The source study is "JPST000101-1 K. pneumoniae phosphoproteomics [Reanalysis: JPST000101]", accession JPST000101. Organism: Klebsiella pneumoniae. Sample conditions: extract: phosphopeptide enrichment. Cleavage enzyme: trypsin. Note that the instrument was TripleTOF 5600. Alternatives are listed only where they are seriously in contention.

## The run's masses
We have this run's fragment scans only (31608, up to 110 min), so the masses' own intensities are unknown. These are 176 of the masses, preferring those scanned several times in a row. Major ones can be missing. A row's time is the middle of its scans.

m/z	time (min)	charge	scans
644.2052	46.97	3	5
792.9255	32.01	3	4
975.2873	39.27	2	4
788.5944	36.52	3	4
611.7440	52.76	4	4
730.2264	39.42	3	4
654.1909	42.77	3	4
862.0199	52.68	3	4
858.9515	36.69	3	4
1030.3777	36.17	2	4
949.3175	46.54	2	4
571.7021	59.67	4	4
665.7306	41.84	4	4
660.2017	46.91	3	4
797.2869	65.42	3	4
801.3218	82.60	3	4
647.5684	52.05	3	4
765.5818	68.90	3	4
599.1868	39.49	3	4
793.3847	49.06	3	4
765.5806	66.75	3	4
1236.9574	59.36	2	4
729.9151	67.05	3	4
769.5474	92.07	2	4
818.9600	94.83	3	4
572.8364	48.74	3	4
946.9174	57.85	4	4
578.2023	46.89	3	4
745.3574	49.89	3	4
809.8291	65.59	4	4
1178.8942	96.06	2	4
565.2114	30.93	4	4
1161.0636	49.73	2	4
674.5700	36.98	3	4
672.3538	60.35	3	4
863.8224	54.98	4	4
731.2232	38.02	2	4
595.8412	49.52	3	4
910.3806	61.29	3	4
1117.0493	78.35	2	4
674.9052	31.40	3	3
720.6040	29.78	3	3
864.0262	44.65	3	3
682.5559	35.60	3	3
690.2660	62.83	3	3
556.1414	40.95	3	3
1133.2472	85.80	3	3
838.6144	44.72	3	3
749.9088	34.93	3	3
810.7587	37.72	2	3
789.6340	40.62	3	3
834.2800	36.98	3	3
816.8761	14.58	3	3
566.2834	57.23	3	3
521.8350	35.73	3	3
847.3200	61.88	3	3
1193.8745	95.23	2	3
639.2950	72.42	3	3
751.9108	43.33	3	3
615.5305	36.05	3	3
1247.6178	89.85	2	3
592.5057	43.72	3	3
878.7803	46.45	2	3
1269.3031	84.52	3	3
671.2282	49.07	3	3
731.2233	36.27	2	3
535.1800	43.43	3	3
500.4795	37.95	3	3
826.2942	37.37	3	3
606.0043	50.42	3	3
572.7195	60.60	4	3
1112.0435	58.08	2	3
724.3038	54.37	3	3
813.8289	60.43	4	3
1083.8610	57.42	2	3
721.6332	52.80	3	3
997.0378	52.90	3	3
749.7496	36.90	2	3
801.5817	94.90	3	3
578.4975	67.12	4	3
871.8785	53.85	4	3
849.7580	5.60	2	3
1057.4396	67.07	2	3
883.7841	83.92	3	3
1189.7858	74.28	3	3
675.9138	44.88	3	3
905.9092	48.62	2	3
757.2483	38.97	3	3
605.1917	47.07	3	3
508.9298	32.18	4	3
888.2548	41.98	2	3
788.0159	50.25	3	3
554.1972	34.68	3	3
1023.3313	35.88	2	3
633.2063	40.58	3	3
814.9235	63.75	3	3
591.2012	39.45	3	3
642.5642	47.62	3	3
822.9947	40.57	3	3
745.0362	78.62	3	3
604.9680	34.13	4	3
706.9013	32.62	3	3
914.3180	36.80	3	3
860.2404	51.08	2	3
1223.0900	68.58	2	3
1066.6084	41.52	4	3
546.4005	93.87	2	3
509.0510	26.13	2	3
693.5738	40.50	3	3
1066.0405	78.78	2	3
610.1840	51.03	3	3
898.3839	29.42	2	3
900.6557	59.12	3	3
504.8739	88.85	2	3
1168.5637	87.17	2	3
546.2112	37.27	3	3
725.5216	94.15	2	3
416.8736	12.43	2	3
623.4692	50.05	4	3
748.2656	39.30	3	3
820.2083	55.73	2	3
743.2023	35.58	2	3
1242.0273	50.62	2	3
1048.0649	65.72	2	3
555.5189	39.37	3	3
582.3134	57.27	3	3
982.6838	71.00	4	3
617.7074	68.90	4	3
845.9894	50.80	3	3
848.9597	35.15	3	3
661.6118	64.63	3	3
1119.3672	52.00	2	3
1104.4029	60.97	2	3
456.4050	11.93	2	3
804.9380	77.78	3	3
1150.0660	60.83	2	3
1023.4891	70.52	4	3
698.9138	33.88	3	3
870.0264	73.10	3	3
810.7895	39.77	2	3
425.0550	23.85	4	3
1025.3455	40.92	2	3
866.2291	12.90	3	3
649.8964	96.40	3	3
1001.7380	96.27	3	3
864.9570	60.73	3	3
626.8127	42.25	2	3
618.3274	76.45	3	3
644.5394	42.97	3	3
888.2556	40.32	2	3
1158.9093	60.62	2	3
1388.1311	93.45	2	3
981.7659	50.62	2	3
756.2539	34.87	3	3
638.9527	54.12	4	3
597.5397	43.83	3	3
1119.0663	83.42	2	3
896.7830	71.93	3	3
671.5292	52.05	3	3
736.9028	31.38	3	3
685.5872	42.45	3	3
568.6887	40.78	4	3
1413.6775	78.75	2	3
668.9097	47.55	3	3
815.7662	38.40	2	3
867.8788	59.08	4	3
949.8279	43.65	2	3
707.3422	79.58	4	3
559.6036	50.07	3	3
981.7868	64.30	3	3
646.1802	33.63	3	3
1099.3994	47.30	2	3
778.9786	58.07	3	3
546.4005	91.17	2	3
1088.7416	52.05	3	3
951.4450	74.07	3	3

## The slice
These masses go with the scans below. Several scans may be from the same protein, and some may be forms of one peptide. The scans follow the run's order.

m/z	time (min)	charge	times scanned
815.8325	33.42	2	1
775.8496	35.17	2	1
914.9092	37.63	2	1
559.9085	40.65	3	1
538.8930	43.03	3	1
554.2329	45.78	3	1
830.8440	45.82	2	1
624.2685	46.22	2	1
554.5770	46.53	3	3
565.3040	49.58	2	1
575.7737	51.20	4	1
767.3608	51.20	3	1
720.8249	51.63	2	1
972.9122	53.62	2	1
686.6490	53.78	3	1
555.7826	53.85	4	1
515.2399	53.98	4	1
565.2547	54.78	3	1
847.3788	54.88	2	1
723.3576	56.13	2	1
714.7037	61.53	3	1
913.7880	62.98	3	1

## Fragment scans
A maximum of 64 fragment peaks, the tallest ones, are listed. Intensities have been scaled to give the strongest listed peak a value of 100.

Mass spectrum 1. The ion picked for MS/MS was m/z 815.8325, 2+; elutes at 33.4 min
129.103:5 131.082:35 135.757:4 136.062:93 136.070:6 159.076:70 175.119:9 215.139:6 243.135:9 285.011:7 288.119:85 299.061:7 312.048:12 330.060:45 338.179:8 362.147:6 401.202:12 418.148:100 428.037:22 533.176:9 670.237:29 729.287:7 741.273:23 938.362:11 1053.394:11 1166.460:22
Proposed peptide: SAELLDNM[Oxidation]AHDY[Phospho]R (confidence 99%)
Explained peaks: 418.148 -> y2, 288.119 -> b3, 159.076 -> b2, 131.082 -> a2, 670.237 -> y4, 741.273 -> y5, 1166.460 -> y9-CH4SO, 401.202 -> b4, 533.176 -> y3, 175.119 -> y1, 243.135 -> internal EL, 215.139 -> internal EL-CO

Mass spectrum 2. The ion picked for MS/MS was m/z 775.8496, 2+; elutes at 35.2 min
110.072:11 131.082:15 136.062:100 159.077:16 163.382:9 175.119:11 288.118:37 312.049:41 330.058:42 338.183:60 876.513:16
Against scan 1, this peptide measures about 79.97 Da lighter. The peaks in common include that scan's b2, b3 and y1. Shifted by that mass: that scan's y2 to 338.183.
Proposed peptide: SAELLDNM[Oxidation]AHDYR (confidence 90%)
Explained peaks: 338.183 -> y2, 288.118 -> b3, 159.077 -> b2, 131.082 -> a2, 175.119 -> y1, 110.072 -> imm. H

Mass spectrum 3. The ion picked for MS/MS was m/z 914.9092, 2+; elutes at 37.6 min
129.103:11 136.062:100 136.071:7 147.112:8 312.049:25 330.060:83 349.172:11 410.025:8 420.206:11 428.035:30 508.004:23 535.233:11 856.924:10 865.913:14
Proposed peptide: S[Phospho]QSSDRAQQILDASDK (confidence 50%) or SQSS[Phospho]DRAQQILDASDK (confidence 20%) or SQS[Phospho]SDRAQQILDASDK (confidence 20%)
Explained peaks (top candidate): 865.913 -> precursor-H3PO4++, 420.206 -> y4, 535.233 -> y5, 129.103 -> y1-H2O, 349.172 -> y3, 147.112 -> y1

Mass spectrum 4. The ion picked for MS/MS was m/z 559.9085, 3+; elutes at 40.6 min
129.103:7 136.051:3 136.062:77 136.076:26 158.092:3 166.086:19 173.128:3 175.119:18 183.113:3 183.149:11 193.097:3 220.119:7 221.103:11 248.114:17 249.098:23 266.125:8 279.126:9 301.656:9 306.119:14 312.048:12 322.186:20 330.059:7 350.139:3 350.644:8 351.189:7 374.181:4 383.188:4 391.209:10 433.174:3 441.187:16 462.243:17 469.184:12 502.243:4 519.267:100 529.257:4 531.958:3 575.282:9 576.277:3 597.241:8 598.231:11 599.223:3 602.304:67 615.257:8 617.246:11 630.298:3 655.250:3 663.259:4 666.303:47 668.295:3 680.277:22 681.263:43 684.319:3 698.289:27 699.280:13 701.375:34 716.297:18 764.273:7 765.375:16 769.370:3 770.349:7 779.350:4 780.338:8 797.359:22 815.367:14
Proposed peptide: QHGYETVVM[Oxidation]GAS[Phospho]FR (confidence 99%)
Explained peaks: 519.267 -> y5-H3PO4, 666.303 -> y6-H3PO4, 698.289 -> b6-H2O, 136.076 -> imm. Y, 249.098 -> b2-NH3, 797.359 -> b7-H2O, 322.186 -> y2, 716.297 -> b6, 175.119 -> y1, 462.243 -> y4-H3PO4, 248.114 -> b2-H2O, 765.375 -> y7-H3PO4, 815.367 -> b7, 306.119 -> b3-NH3, 699.280 -> b6-NH3, 469.184 -> b4-NH3, 598.231 -> b5-NH3, 617.246 -> y5, 391.209 -> y3-H3PO4, 266.125 -> b2, 597.241 -> b5-H2O, 615.257 -> b5, 764.273 -> y6, 383.188 -> y7-H3PO4++, 350.139 -> b6-NH3++, 158.092 -> y1-NH3, 599.223 -> y5-H2O

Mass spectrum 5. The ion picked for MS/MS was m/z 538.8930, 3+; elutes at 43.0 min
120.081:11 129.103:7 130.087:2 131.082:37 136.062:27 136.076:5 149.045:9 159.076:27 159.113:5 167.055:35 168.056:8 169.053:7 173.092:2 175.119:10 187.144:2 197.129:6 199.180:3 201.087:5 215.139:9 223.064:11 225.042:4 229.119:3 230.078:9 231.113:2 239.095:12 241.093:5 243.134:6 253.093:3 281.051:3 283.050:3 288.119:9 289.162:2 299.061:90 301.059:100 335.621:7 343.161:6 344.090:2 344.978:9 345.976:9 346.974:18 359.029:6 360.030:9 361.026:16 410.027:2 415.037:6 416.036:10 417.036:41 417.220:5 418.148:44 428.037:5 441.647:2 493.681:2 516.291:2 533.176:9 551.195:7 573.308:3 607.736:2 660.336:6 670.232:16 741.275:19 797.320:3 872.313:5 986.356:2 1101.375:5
Compared with scan 1, the neutral mass is about 15.99 Da lighter. Shared peaks include scan 1's b2, b3, y1, y2, y3, y4 and y5.
Proposed peptide: SAELLDNMAHDY[Phospho]R (confidence 99%)
Explained peaks: 418.148 -> y2, 131.082 -> a2, 159.076 -> b2, 741.275 -> y5, 670.232 -> y4, 175.119 -> y1, 288.119 -> b3, 533.176 -> y3, 335.621 -> y4++, 551.195 -> y8++, 343.161 -> internal LDN, 872.313 -> y6, 136.076 -> imm. Y, 1101.375 -> y8, 493.681 -> y7++, 986.356 -> y7, 607.736 -> y9++

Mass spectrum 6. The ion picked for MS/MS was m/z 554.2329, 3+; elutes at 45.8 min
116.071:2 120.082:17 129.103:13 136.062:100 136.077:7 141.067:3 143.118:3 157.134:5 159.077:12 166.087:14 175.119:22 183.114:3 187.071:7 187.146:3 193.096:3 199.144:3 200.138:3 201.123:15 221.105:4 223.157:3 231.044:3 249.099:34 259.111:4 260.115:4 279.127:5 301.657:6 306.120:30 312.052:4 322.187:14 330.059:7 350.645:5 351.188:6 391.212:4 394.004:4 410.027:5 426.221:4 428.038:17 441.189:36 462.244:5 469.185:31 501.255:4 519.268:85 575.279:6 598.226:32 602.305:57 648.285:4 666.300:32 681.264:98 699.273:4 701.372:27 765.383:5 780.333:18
Against scan 4, the neutral mass is about 17.03 Da lighter. Shared peaks include that scan's y1 and y2. Moved by the same mass: that scan's b2 to 249.099, b5 to 598.226, b6 to 699.273.
Proposed peptide: [Gln->pyro-Glu]-QHGYETVVM[Oxidation]GAS[Phospho]FR (confidence 99%)
Explained peaks: 681.264 -> b6-H2O, 519.268 -> y5-H3PO4, 441.189 -> a4, 249.099 -> b2, 598.226 -> b5, 666.300 -> y6-H3PO4, 469.185 -> b4, 306.120 -> b3, 175.119 -> y1, 780.333 -> b7-H2O, 120.082 -> imm. F, 201.123 -> internal TV, 322.187 -> y2, 136.077 -> imm. Y, 462.244 -> y4-H3PO4, 699.273 -> b6, 391.212 -> y3-H3PO4, 221.105 -> a2, 183.114 -> internal TV-H2O, 199.144 -> internal VV

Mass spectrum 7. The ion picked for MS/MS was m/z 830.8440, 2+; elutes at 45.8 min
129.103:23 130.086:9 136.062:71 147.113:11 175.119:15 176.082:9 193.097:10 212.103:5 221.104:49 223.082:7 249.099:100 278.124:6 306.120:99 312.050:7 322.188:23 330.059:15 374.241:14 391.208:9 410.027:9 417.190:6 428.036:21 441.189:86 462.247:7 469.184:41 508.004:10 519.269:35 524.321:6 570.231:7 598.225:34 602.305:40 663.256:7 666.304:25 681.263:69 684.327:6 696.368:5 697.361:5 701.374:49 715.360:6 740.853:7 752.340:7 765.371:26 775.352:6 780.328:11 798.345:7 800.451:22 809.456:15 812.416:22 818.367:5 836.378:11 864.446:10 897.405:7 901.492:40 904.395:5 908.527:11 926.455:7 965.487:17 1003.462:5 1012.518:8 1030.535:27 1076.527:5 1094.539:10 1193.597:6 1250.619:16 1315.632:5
The same neutral mass as scan 6, at another charge and at about the same time. The peaks in common include that scan's b2, b3, b4, b5, y1 and y2.
Proposed peptide: [Gln->pyro-Glu]-QHGYETVVM[Oxidation]GAS[Phospho]FR (confidence 99%)
Explained peaks: 249.099 -> b2, 306.120 -> b3, 441.189 -> a4, 681.263 -> b6-H2O, 221.104 -> a2, 469.184 -> b4, 519.269 -> y5-H3PO4, 598.225 -> b5, 765.371 -> y7-H3PO4, 666.304 -> y6-H3PO4, 322.188 -> y2, 965.487 -> y9-H3PO4, 175.119 -> y1, 780.328 -> b7-H2O, 864.446 -> y8-H3PO4, 1094.539 -> y10-H3PO4, 391.208 -> y3-H3PO4, 798.345 -> b7, 570.231 -> a5, 897.405 -> b8, 462.247 -> y4-H3PO4, 278.124 -> a3

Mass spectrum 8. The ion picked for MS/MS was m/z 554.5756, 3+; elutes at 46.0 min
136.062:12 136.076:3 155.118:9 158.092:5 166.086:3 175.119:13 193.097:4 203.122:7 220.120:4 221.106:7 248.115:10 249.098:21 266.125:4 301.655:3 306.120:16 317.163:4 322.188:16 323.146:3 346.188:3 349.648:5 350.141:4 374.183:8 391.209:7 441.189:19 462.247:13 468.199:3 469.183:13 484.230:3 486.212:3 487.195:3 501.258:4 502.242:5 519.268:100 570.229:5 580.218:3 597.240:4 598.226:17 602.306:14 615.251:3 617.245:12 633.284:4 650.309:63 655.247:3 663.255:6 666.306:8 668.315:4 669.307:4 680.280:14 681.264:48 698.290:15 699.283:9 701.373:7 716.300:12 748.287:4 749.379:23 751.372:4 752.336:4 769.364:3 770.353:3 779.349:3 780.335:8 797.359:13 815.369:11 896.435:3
Relative to scan 4, the neutral mass is about 16.00 Da lighter. Recurring here: that scan's b2, b5, b6, b7, y1, y2 and y5. Moved by the same mass: scan 4's y6 to 748.287.
Proposed peptide: QHGYETVVMGAS[Phospho]FR (confidence 99%)
Explained peaks: 519.268 -> y5-H3PO4, 650.309 -> y6-H3PO4, 749.379 -> y7-H3PO4, 249.098 -> b2-NH3, 598.226 -> b5-NH3, 306.120 -> b3-NH3, 322.188 -> y2, 698.290 -> b6-H2O, 469.183 -> b4-NH3, 797.359 -> b7-H2O, 462.247 -> y4-H3PO4, 175.119 -> y1, 617.245 -> y5, 716.300 -> b6, 815.369 -> b7, 248.115 -> b2-H2O, 391.209 -> y3-H3PO4, 158.092 -> y1-NH3, 349.648 -> b6-H2O++, 597.240 -> b5-H2O, 266.125 -> b2, 350.141 -> b6-NH3++, 748.287 -> y6, 323.146 -> b3, 136.076 -> imm. Y, 487.195 -> internal HGYE, 615.251 -> b5, 468.199 -> b4-H2O, 896.435 -> b8-H2O, 486.212 -> b4

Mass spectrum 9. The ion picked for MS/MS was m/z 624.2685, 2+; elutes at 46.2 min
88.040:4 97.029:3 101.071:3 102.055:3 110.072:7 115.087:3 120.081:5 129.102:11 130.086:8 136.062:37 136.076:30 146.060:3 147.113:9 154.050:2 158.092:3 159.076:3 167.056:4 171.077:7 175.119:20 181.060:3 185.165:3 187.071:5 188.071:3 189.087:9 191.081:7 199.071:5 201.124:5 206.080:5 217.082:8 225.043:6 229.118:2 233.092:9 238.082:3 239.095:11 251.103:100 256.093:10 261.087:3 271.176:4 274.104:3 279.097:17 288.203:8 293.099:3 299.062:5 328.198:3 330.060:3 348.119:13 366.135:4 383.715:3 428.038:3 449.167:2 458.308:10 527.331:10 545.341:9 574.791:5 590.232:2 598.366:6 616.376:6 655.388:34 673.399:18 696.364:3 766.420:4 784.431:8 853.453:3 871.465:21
Proposed peptide: DYS[Phospho]EGASGLLR (confidence 98%)
Explained peaks: 251.103 -> a2, 655.388 -> y7-H2O, 136.076 -> imm. Y, 871.465 -> y9-H3PO4, 175.119 -> y1, 673.399 -> y7, 279.097 -> b2, 348.119 -> b3-H3PO4, 458.308 -> y4, 527.331 -> y5-H2O, 545.341 -> y5, 288.203 -> y2, 784.431 -> y8-H2O, 598.366 -> y6-H2O, 616.376 -> y6, 187.071 -> internal EG, 88.040 -> a1, 271.176 -> y2-NH3, 261.087 -> b2-H2O, 102.055 -> imm. E, 159.076 -> internal AS, 158.092 -> y1-NH3, 328.198 -> y7-H2O++

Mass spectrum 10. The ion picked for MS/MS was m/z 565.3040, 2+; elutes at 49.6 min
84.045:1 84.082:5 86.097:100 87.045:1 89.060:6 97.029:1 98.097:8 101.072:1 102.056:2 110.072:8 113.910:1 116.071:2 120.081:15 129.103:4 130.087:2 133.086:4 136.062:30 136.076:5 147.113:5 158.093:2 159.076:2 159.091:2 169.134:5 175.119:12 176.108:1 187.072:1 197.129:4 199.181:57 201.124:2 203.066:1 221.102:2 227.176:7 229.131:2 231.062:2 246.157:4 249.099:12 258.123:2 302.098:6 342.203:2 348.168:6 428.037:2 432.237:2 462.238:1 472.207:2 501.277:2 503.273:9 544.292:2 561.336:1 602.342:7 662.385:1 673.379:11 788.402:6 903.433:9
Proposed peptide: LIDDAVAWAR (confidence 99%)
Explained peaks: 86.097 -> imm. L/I, 199.181 -> a2, 175.119 -> y1, 673.379 -> y6, 503.273 -> y4, 903.433 -> y8, 227.176 -> b2, 602.342 -> y5, 788.402 -> y7, 302.098 -> internal DDA, 246.157 -> y2, 432.237 -> y3, 159.076 -> internal DA-CO, 159.091 -> imm. W, 229.131 -> y2-NH3, 342.203 -> b3, 258.123 -> internal AW, 231.062 -> internal DD, 158.093 -> y1-NH3, 187.072 -> internal DA, 203.066 -> internal DD-CO

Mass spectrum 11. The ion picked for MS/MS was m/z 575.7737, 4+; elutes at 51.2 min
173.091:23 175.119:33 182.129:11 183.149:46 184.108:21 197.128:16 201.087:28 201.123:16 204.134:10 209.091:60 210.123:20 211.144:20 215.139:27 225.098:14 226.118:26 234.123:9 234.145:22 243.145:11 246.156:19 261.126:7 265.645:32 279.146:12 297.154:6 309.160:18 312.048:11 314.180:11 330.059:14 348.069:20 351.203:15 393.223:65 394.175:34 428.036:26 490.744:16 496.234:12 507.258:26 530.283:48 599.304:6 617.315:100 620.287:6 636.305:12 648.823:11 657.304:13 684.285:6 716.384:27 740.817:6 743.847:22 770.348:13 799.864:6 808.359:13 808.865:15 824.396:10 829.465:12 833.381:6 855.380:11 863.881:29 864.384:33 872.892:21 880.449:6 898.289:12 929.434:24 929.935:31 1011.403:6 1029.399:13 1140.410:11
Proposed peptide: NKAELEEY[Phospho]REELVSHFAR (confidence 99%)
Explained peaks: 617.315 -> y5, 393.223 -> y3, 530.283 -> y4, 175.119 -> y1, 864.384 -> y13-NH3++, 265.645 -> y4++, 929.935 -> y14++ M+1, 863.881 -> y13-H2O++, 201.087 -> internal AE, 716.384 -> y6, 226.118 -> b2-NH3, 929.434 -> y14++, 173.091 -> internal AE-CO, 743.847 -> y11++, 872.892 -> y13++, 246.156 -> y2, 309.160 -> y5++, 808.865 -> y12++ M+1, 225.098 -> internal SH, 808.359 -> y12++, 829.465 -> y7, 496.234 -> y11+++, 243.145 -> b2, 314.180 -> b3, 599.304 -> y5-H2O, 799.864 -> y12-NH3++, 833.381 -> b13-H2O++, 297.154 -> b3-NH3

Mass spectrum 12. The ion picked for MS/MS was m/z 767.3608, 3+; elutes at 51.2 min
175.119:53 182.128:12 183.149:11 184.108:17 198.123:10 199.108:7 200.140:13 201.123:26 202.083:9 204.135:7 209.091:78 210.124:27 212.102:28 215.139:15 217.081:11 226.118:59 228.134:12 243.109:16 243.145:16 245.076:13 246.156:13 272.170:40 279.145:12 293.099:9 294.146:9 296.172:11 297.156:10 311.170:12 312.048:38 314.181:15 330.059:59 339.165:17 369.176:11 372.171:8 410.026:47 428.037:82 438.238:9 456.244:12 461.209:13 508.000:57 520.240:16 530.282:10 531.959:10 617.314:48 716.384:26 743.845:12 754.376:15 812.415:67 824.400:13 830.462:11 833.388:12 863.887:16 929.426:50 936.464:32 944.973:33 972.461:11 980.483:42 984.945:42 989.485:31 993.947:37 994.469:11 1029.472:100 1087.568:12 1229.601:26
The same neutral mass as scan 11, at another charge and at about the same time. Shared peaks include scan 11's b3, y1, y2, y4, y5, y6, y11++ and y14++.
Proposed peptide: NKAELEEY[Phospho]REELVSHFAR (confidence 98%)
Explained peaks: 1029.472 -> y16++, 226.118 -> b2-NH3, 175.119 -> y1, 929.426 -> y14++, 617.314 -> y5, 984.945 -> y15-H2O++, 993.947 -> y15++, 716.384 -> y6, 243.145 -> b2, 863.887 -> y13-H2O++, 314.181 -> b3, 246.156 -> y2, 833.388 -> b13-H2O++, 743.845 -> y11++, 296.172 -> b3-H2O, 530.282 -> y4, 297.156 -> b3-NH3

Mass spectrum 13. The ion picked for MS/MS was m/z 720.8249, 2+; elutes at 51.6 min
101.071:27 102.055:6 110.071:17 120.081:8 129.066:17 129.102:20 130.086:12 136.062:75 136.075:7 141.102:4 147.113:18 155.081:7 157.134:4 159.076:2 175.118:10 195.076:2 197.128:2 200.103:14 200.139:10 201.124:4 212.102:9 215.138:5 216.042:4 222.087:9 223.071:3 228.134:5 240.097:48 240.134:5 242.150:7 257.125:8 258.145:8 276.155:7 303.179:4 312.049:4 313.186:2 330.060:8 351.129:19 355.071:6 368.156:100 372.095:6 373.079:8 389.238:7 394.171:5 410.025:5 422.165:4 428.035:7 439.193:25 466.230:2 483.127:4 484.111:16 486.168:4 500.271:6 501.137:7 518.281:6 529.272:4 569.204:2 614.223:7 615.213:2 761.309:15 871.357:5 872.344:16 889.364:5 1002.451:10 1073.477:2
Proposed peptide: [Gln->pyro-Glu]-QQQALQY[Phospho]ELEK (confidence 99%)
Explained peaks: 368.156 -> b3, 240.097 -> b2, 101.071 -> imm. Q, 439.193 -> b4, 129.102 -> y1-H2O, 351.129 -> b3-NH3, 147.113 -> y1, 872.344 -> y6-NH3, 761.309 -> y5, 200.103 -> internal QA, 130.086 -> y1-NH3, 1002.451 -> y7, 212.102 -> a2, 222.087 -> b2-H2O, 373.079 -> internal Y[Phospho]E, 257.125 -> internal QQ, 258.145 -> y2-H2O, 136.075 -> imm. Y, 501.137 -> internal QY[Phospho]E, 276.155 -> y2, 389.238 -> y3, 242.150 -> internal LQ, 614.223 -> internal LQY[Phospho]E, 355.071 -> internal Y[Phospho]E-H2O, 518.281 -> y4, 372.095 -> internal QY[Phospho], 102.055 -> imm. E, 500.271 -> y4-H2O, 889.364 -> y6, 871.357 -> y6-H2O, 216.042 -> imm. Y(ph), 422.165 -> b4-NH3, 483.127 -> internal QY[Phospho]E-H2O, 223.071 -> b2-NH3, 313.186 -> internal QAL

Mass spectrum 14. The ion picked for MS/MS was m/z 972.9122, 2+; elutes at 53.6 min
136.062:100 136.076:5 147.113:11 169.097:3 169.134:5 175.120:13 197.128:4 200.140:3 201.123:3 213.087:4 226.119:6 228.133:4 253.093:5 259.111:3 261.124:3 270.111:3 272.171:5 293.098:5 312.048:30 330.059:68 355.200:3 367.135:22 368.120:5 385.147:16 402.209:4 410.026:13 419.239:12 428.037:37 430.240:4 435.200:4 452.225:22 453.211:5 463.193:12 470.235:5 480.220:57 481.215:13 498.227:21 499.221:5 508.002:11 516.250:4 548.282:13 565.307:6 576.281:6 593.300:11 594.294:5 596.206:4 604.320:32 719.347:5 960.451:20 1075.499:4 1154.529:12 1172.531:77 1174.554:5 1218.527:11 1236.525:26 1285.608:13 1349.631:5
Proposed peptide: S[Phospho]SNNLLPDSM[Oxidation]ADANPFR (confidence 80%) or SS[Phospho]NNLLPDSM[Oxidation]ADANPFR (confidence 10%)
Explained peaks (top candidate): 1172.531 -> y11-CH4SO, 604.320 -> y5, 1236.525 -> y11, 498.227 -> b5-H3PO4, 960.451 -> y9-CH4SO, 385.147 -> b4-H3PO4, 175.120 -> y1, 419.239 -> y3, 1218.527 -> y11-H2O, 719.347 -> y6, 1349.631 -> y12, 402.209 -> y3-NH3, 596.206 -> b5, 516.250 -> y4-NH3

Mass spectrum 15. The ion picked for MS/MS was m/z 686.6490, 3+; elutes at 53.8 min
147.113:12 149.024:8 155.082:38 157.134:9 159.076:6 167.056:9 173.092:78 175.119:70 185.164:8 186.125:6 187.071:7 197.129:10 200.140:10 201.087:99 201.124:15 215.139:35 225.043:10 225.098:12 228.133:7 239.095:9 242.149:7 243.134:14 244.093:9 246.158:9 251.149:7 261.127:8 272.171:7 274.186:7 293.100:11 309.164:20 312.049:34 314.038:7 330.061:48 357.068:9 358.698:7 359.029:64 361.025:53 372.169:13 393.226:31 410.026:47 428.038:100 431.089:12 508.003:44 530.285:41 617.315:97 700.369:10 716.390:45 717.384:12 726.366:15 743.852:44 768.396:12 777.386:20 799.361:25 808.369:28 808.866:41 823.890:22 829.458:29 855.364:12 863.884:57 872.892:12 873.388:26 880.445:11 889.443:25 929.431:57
Compared with scan 12, this peptide measures about 242.14 Da lighter. The peaks in common include that scan's y1, y2, y4, y5, y6, y11++ and y14++. Shifted by that mass, divided by the ion's charge: scan 12's y15++ to 872.892 (y13++ here).
Proposed peptide: AELEEY[Phospho]REELVSHFAR (confidence 99%)
Explained peaks: 201.087 -> b2, 617.315 -> y5, 173.092 -> a2, 175.119 -> y1, 863.884 -> y13-H2O++, 929.431 -> y14++, 716.390 -> y6, 743.852 -> y11++, 808.866 -> y12++ M+1, 530.285 -> y4, 215.139 -> internal EL-CO, 393.226 -> y3, 829.458 -> y7, 808.369 -> y12++, 873.388 -> y13++ M+1, 799.361 -> y12-H2O++, 309.164 -> y5++, 243.134 -> internal EL, 372.169 -> internal SHF, 872.892 -> y13++, 225.098 -> internal SH, 246.158 -> y2, 358.698 -> y6++

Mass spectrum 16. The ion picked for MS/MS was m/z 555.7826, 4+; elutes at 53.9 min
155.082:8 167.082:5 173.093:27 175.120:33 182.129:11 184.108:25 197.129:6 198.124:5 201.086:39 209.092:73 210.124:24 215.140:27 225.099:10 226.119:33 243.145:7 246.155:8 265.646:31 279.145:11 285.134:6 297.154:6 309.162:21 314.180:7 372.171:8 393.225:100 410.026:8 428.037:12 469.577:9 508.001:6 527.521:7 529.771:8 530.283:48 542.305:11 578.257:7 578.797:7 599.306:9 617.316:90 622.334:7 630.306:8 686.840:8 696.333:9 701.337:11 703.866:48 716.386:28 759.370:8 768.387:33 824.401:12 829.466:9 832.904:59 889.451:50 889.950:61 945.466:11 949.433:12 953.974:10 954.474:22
Against scan 12, this peptide measures about 79.96 Da lighter. Recurring here: that scan's b2, b3, y1, y2, y4, y5 and y6. Shifted by that mass, divided by the ion's charge: that scan's y11++ to 703.866, y14++ to 889.451, y15++ to 953.974.
Proposed peptide: NKAELEEYREELVSHFAR (confidence 99%)
Explained peaks: 393.225 -> y3, 617.316 -> y5, 889.950 -> y14++ M+1, 832.904 -> y13++, 889.451 -> y14++, 703.866 -> y11++, 530.283 -> y4, 201.086 -> internal AE, 175.120 -> y1, 768.387 -> y12++, 226.119 -> b2-NH3, 265.646 -> y4++, 716.386 -> y6, 173.093 -> internal AE-CO, 954.474 -> y15++ M+1, 309.162 -> y5++, 824.401 -> y13-NH3++, 945.466 -> y15-NH3++, 953.974 -> y15++, 225.099 -> internal SH, 696.333 -> b11++, 469.577 -> y11+++, 599.306 -> y5-H2O, 829.466 -> y7, 246.155 -> y2, 759.370 -> y12-H2O++, 622.334 -> y10++, 243.145 -> b2, 314.180 -> b3, 578.257 -> internal EEYR, 297.154 -> b3-NH3, 285.134 -> internal HF

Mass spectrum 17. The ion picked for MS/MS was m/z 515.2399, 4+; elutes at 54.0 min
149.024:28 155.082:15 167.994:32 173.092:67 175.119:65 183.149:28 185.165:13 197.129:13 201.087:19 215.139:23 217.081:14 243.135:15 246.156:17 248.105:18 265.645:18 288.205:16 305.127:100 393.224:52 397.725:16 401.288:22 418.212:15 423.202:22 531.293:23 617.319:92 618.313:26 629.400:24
The same neutral mass as scan 15, in a different charge state and at about the same time. The peaks in common include scan 15's b2, y1, y2, y3 and y5.
Proposed peptide: AELEEY[Phospho]REELVSHFAR (confidence 85%)
Explained peaks: 617.319 -> y5, 173.092 -> a2, 175.119 -> y1, 393.224 -> y3, 215.139 -> internal EL-CO, 201.087 -> b2, 265.645 -> y4++, 246.156 -> y2, 243.135 -> internal EL

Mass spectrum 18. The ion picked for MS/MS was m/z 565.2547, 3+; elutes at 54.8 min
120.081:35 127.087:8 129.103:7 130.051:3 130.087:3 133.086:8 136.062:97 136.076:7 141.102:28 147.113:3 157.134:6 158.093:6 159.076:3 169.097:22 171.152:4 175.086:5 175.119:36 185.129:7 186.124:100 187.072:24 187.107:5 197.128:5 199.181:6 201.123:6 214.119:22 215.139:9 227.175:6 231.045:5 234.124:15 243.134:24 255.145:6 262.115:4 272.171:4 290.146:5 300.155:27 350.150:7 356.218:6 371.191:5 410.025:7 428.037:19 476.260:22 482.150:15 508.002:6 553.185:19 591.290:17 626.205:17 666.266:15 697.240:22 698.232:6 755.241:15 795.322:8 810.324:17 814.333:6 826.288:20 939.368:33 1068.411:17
Proposed peptide: NVGEILELAGC[Glutathione]DR (confidence 90%)
Explained peaks: 186.124 -> a2, 175.119 -> y1, 939.368 -> y6, 300.155 -> internal GEI, 214.119 -> b2, 826.288 -> y5, 1068.411 -> y7, 755.241 -> y4, 158.093 -> y1-NH3, 356.218 -> internal EIL, 290.146 -> y2, 371.191 -> internal ELAG

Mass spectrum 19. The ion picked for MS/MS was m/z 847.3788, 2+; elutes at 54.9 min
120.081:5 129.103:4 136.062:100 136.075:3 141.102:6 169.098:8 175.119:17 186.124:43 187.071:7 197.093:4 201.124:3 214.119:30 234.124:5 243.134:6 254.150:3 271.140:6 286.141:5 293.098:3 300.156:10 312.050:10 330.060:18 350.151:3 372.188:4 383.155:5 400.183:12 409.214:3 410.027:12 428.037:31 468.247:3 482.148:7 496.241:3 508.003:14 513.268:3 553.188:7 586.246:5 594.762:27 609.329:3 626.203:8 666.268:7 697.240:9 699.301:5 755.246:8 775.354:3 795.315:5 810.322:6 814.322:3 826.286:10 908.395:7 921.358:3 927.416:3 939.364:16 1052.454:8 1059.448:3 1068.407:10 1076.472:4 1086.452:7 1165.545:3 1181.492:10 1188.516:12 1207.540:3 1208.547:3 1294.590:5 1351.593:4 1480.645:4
Same neutral mass as scan 18, in a different charge state and at about the same time. Recurring here: scan 18's b2, y1, y4, y5, y6 and y7.
Proposed peptide: NVGEILELAGC[Glutathione]DR (confidence 85%)
Explained peaks: 186.124 -> a2, 214.119 -> b2, 175.119 -> y1, 939.364 -> y6, 400.183 -> b4, 1181.492 -> y8, 826.286 -> y5, 300.156 -> internal GEI, 1068.407 -> y7, 755.246 -> y4, 271.140 -> b3, 383.155 -> b4-NH3, 286.141 -> internal VGE, 1294.590 -> y9, 197.093 -> b2-NH3, 1480.645 -> y11, 372.188 -> a4, 513.268 -> b5, 921.358 -> y6-H2O, 496.241 -> b5-NH3, 609.329 -> b6-NH3

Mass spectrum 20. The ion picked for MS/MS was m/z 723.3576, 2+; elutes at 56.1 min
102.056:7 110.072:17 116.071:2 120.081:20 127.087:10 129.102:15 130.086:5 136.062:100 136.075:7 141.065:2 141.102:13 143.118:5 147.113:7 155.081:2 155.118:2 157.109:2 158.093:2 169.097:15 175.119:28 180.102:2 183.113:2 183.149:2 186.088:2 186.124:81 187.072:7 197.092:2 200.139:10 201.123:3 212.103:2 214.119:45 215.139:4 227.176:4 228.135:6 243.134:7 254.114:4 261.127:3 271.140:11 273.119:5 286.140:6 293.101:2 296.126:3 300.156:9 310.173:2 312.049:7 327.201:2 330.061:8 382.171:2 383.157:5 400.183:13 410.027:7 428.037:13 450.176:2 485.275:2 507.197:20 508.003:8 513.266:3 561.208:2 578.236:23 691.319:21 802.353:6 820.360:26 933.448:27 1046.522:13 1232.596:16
Against scan 18, this peptide measures about 248.04 Da lighter. Recurring here: that scan's b2 and y1. Shifted by that mass: that scan's y4 to 507.197, y5 to 578.236, y6 to 691.319, y7 to 820.360.
Proposed peptide: NVGEILELAGC[Carbamidomethyl]DR (confidence 99%)
Explained peaks: 186.124 -> a2, 214.119 -> b2, 175.119 -> y1, 933.448 -> y8, 820.360 -> y7, 578.236 -> y5, 691.319 -> y6, 507.197 -> y4, 1232.596 -> y11, 400.183 -> b4, 1046.522 -> y9, 271.140 -> b3, 300.156 -> internal GEI, 243.134 -> internal EI, 187.072 -> internal GE, 102.056 -> imm. E, 802.353 -> y7-H2O, 286.140 -> internal VGE, 383.157 -> b4-NH3, 273.119 -> y2-NH3, 227.176 -> internal IL, 215.139 -> internal EI-CO, 254.114 -> b3-NH3, 513.266 -> b5, 450.176 -> y3, 197.092 -> b2-NH3, 485.275 -> a5, 158.093 -> y1-NH3, 561.208 -> y5-NH3, 382.171 -> b4-H2O, 157.109 -> y1-H2O

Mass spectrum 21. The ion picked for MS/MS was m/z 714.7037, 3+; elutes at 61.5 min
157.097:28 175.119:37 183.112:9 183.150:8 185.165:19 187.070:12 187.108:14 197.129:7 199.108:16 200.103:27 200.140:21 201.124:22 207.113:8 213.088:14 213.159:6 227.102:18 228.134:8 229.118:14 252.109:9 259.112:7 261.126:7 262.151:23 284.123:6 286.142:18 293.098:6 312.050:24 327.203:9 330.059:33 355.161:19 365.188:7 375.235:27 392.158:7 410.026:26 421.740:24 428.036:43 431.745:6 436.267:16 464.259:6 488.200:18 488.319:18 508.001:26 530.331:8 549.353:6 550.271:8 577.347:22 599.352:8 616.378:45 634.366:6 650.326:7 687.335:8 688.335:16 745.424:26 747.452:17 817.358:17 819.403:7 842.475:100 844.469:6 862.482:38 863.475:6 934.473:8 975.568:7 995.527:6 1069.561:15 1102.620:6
Proposed peptide: LVNHLGIDLGST[Phospho]PEQILSR (confidence 55%) or LVNHLGIDLGS[Phospho]TPEQILSR (confidence 40%)
Explained peaks (top candidate): 842.475 -> y7, 616.378 -> y5, 862.482 -> b8, 175.119 -> y1, 375.235 -> y3, 745.424 -> y6, 421.740 -> y7++, 262.151 -> y2, 577.347 -> b5, 201.124 -> internal LS, 185.165 -> a2, 355.161 -> internal PEQ, 227.102 -> internal PE, 488.319 -> y4, 286.142 -> internal GID, 747.452 -> b7, 436.267 -> a4, 199.108 -> internal PE-CO, 1069.561 -> y10-H3PO4, 229.118 -> internal ID, 252.109 -> internal NH, 327.203 -> b3, 183.112 -> internal LS-H2O, 599.352 -> y5-NH3, 975.568 -> b9, 213.159 -> b2, 549.353 -> a5, 634.366 -> b6, 431.745 -> b8++, 464.259 -> b4, 844.469 -> b8-H2O

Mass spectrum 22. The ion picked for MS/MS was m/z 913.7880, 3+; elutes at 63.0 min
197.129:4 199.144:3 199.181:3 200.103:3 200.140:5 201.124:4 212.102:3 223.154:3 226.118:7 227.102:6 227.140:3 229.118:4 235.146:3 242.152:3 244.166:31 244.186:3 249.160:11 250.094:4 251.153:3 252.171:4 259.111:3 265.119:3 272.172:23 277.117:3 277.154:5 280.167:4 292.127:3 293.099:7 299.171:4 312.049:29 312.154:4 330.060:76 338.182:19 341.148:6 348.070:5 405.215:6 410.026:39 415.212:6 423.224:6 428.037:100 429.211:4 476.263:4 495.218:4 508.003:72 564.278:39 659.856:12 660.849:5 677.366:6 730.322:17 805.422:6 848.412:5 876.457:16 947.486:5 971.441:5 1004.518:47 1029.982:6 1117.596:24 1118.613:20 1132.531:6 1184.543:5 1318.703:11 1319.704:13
Proposed peptide: LYQPQDATTNPS[Phospho]LILGAAQIPEYR (confidence 85%)
Explained peaks: 1004.518 -> y9, 564.278 -> y4, 1117.596 -> y10, 338.182 -> y2, 876.457 -> y7, 249.160 -> a2, 1132.531 -> b10, 405.215 -> b3, 805.422 -> y6, 341.148 -> internal PQD, 677.366 -> y5, 947.486 -> y8, 277.154 -> b2, 200.103 -> internal GAA, 242.152 -> internal LGA

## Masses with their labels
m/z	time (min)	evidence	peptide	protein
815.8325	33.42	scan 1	SAELLDNM[Oxidation]AHDY[Phospho]R	Z-ring associated protein G (A0A5C2LNC0)
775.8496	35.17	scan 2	SAELLDNM[Oxidation]AHDYR	Z-ring associated protein G (A0A5C2LNC0)
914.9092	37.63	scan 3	S[Phospho]QSSDRAQQILDASDK (site uncertain)	talB
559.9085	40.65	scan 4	QHGYETVVM[Oxidation]GAS[Phospho]FR	talB
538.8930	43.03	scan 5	SAELLDNMAHDY[Phospho]R	Z-ring associated protein G (A0A5C2LNC0)
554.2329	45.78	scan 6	[Gln->pyro-Glu]-QHGYETVVM[Oxidation]GAS[Phospho]FR	talB
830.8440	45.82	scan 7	[Gln->pyro-Glu]-QHGYETVVM[Oxidation]GAS[Phospho]FR	talB
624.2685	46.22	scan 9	DYS[Phospho]EGASGLLR	Z-ring associated protein G (A0A5C2LNC0)
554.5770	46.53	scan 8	QHGYETVVMGAS[Phospho]FR	talB
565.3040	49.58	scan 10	LIDDAVAWAR	talB
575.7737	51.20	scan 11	NKAELEEY[Phospho]REELVSHFAR	Z-ring associated protein G (A0A5C2LNC0)
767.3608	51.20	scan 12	NKAELEEY[Phospho]REELVSHFAR	Z-ring associated protein G (A0A5C2LNC0)
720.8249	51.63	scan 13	[Gln->pyro-Glu]-QQQALQY[Phospho]ELEK	Z-ring associated protein G (A0A5C2LNC0)
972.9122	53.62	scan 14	S[Phospho]SNNLLPDSM[Oxidation]ADANPFR (site uncertain)	Z-ring associated protein G (A0A5C2LNC0)
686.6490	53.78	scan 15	AELEEY[Phospho]REELVSHFAR	Z-ring associated protein G (A0A5C2LNC0)
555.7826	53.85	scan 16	NKAELEEYREELVSHFAR	Z-ring associated protein G (A0A5C2LNC0)
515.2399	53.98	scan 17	AELEEY[Phospho]REELVSHFAR	Z-ring associated protein G (A0A5C2LNC0)
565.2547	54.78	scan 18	NVGEILELAGC[Glutathione]DR	talB
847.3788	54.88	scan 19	NVGEILELAGC[Glutathione]DR	talB
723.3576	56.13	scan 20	NVGEILELAGC[Carbamidomethyl]DR	talB
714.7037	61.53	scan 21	LVNHLGIDLGST[Phospho]PEQILSR (site uncertain)	dld
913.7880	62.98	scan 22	LYQPQDATTNPS[Phospho]LILGAAQIPEYR	talB

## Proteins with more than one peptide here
- Scans 1, 2, 5, 9, 11, 12, 13, 14, 15, 16 and 17: 6 peptides of Z-ring associated protein G (FZ928_23910, A0A5C2LNC0). These scans cover residues 30-71, 80-96 and 116-126 of its 132 residues.
- Scans 3, 4, 6, 7, 8, 10, 18, 19, 20 and 22: 5 peptides of Transaldolase (talB, A6T4E8). These scans cover residues 26-49, 51-76 and 215-241 of its 317 residues.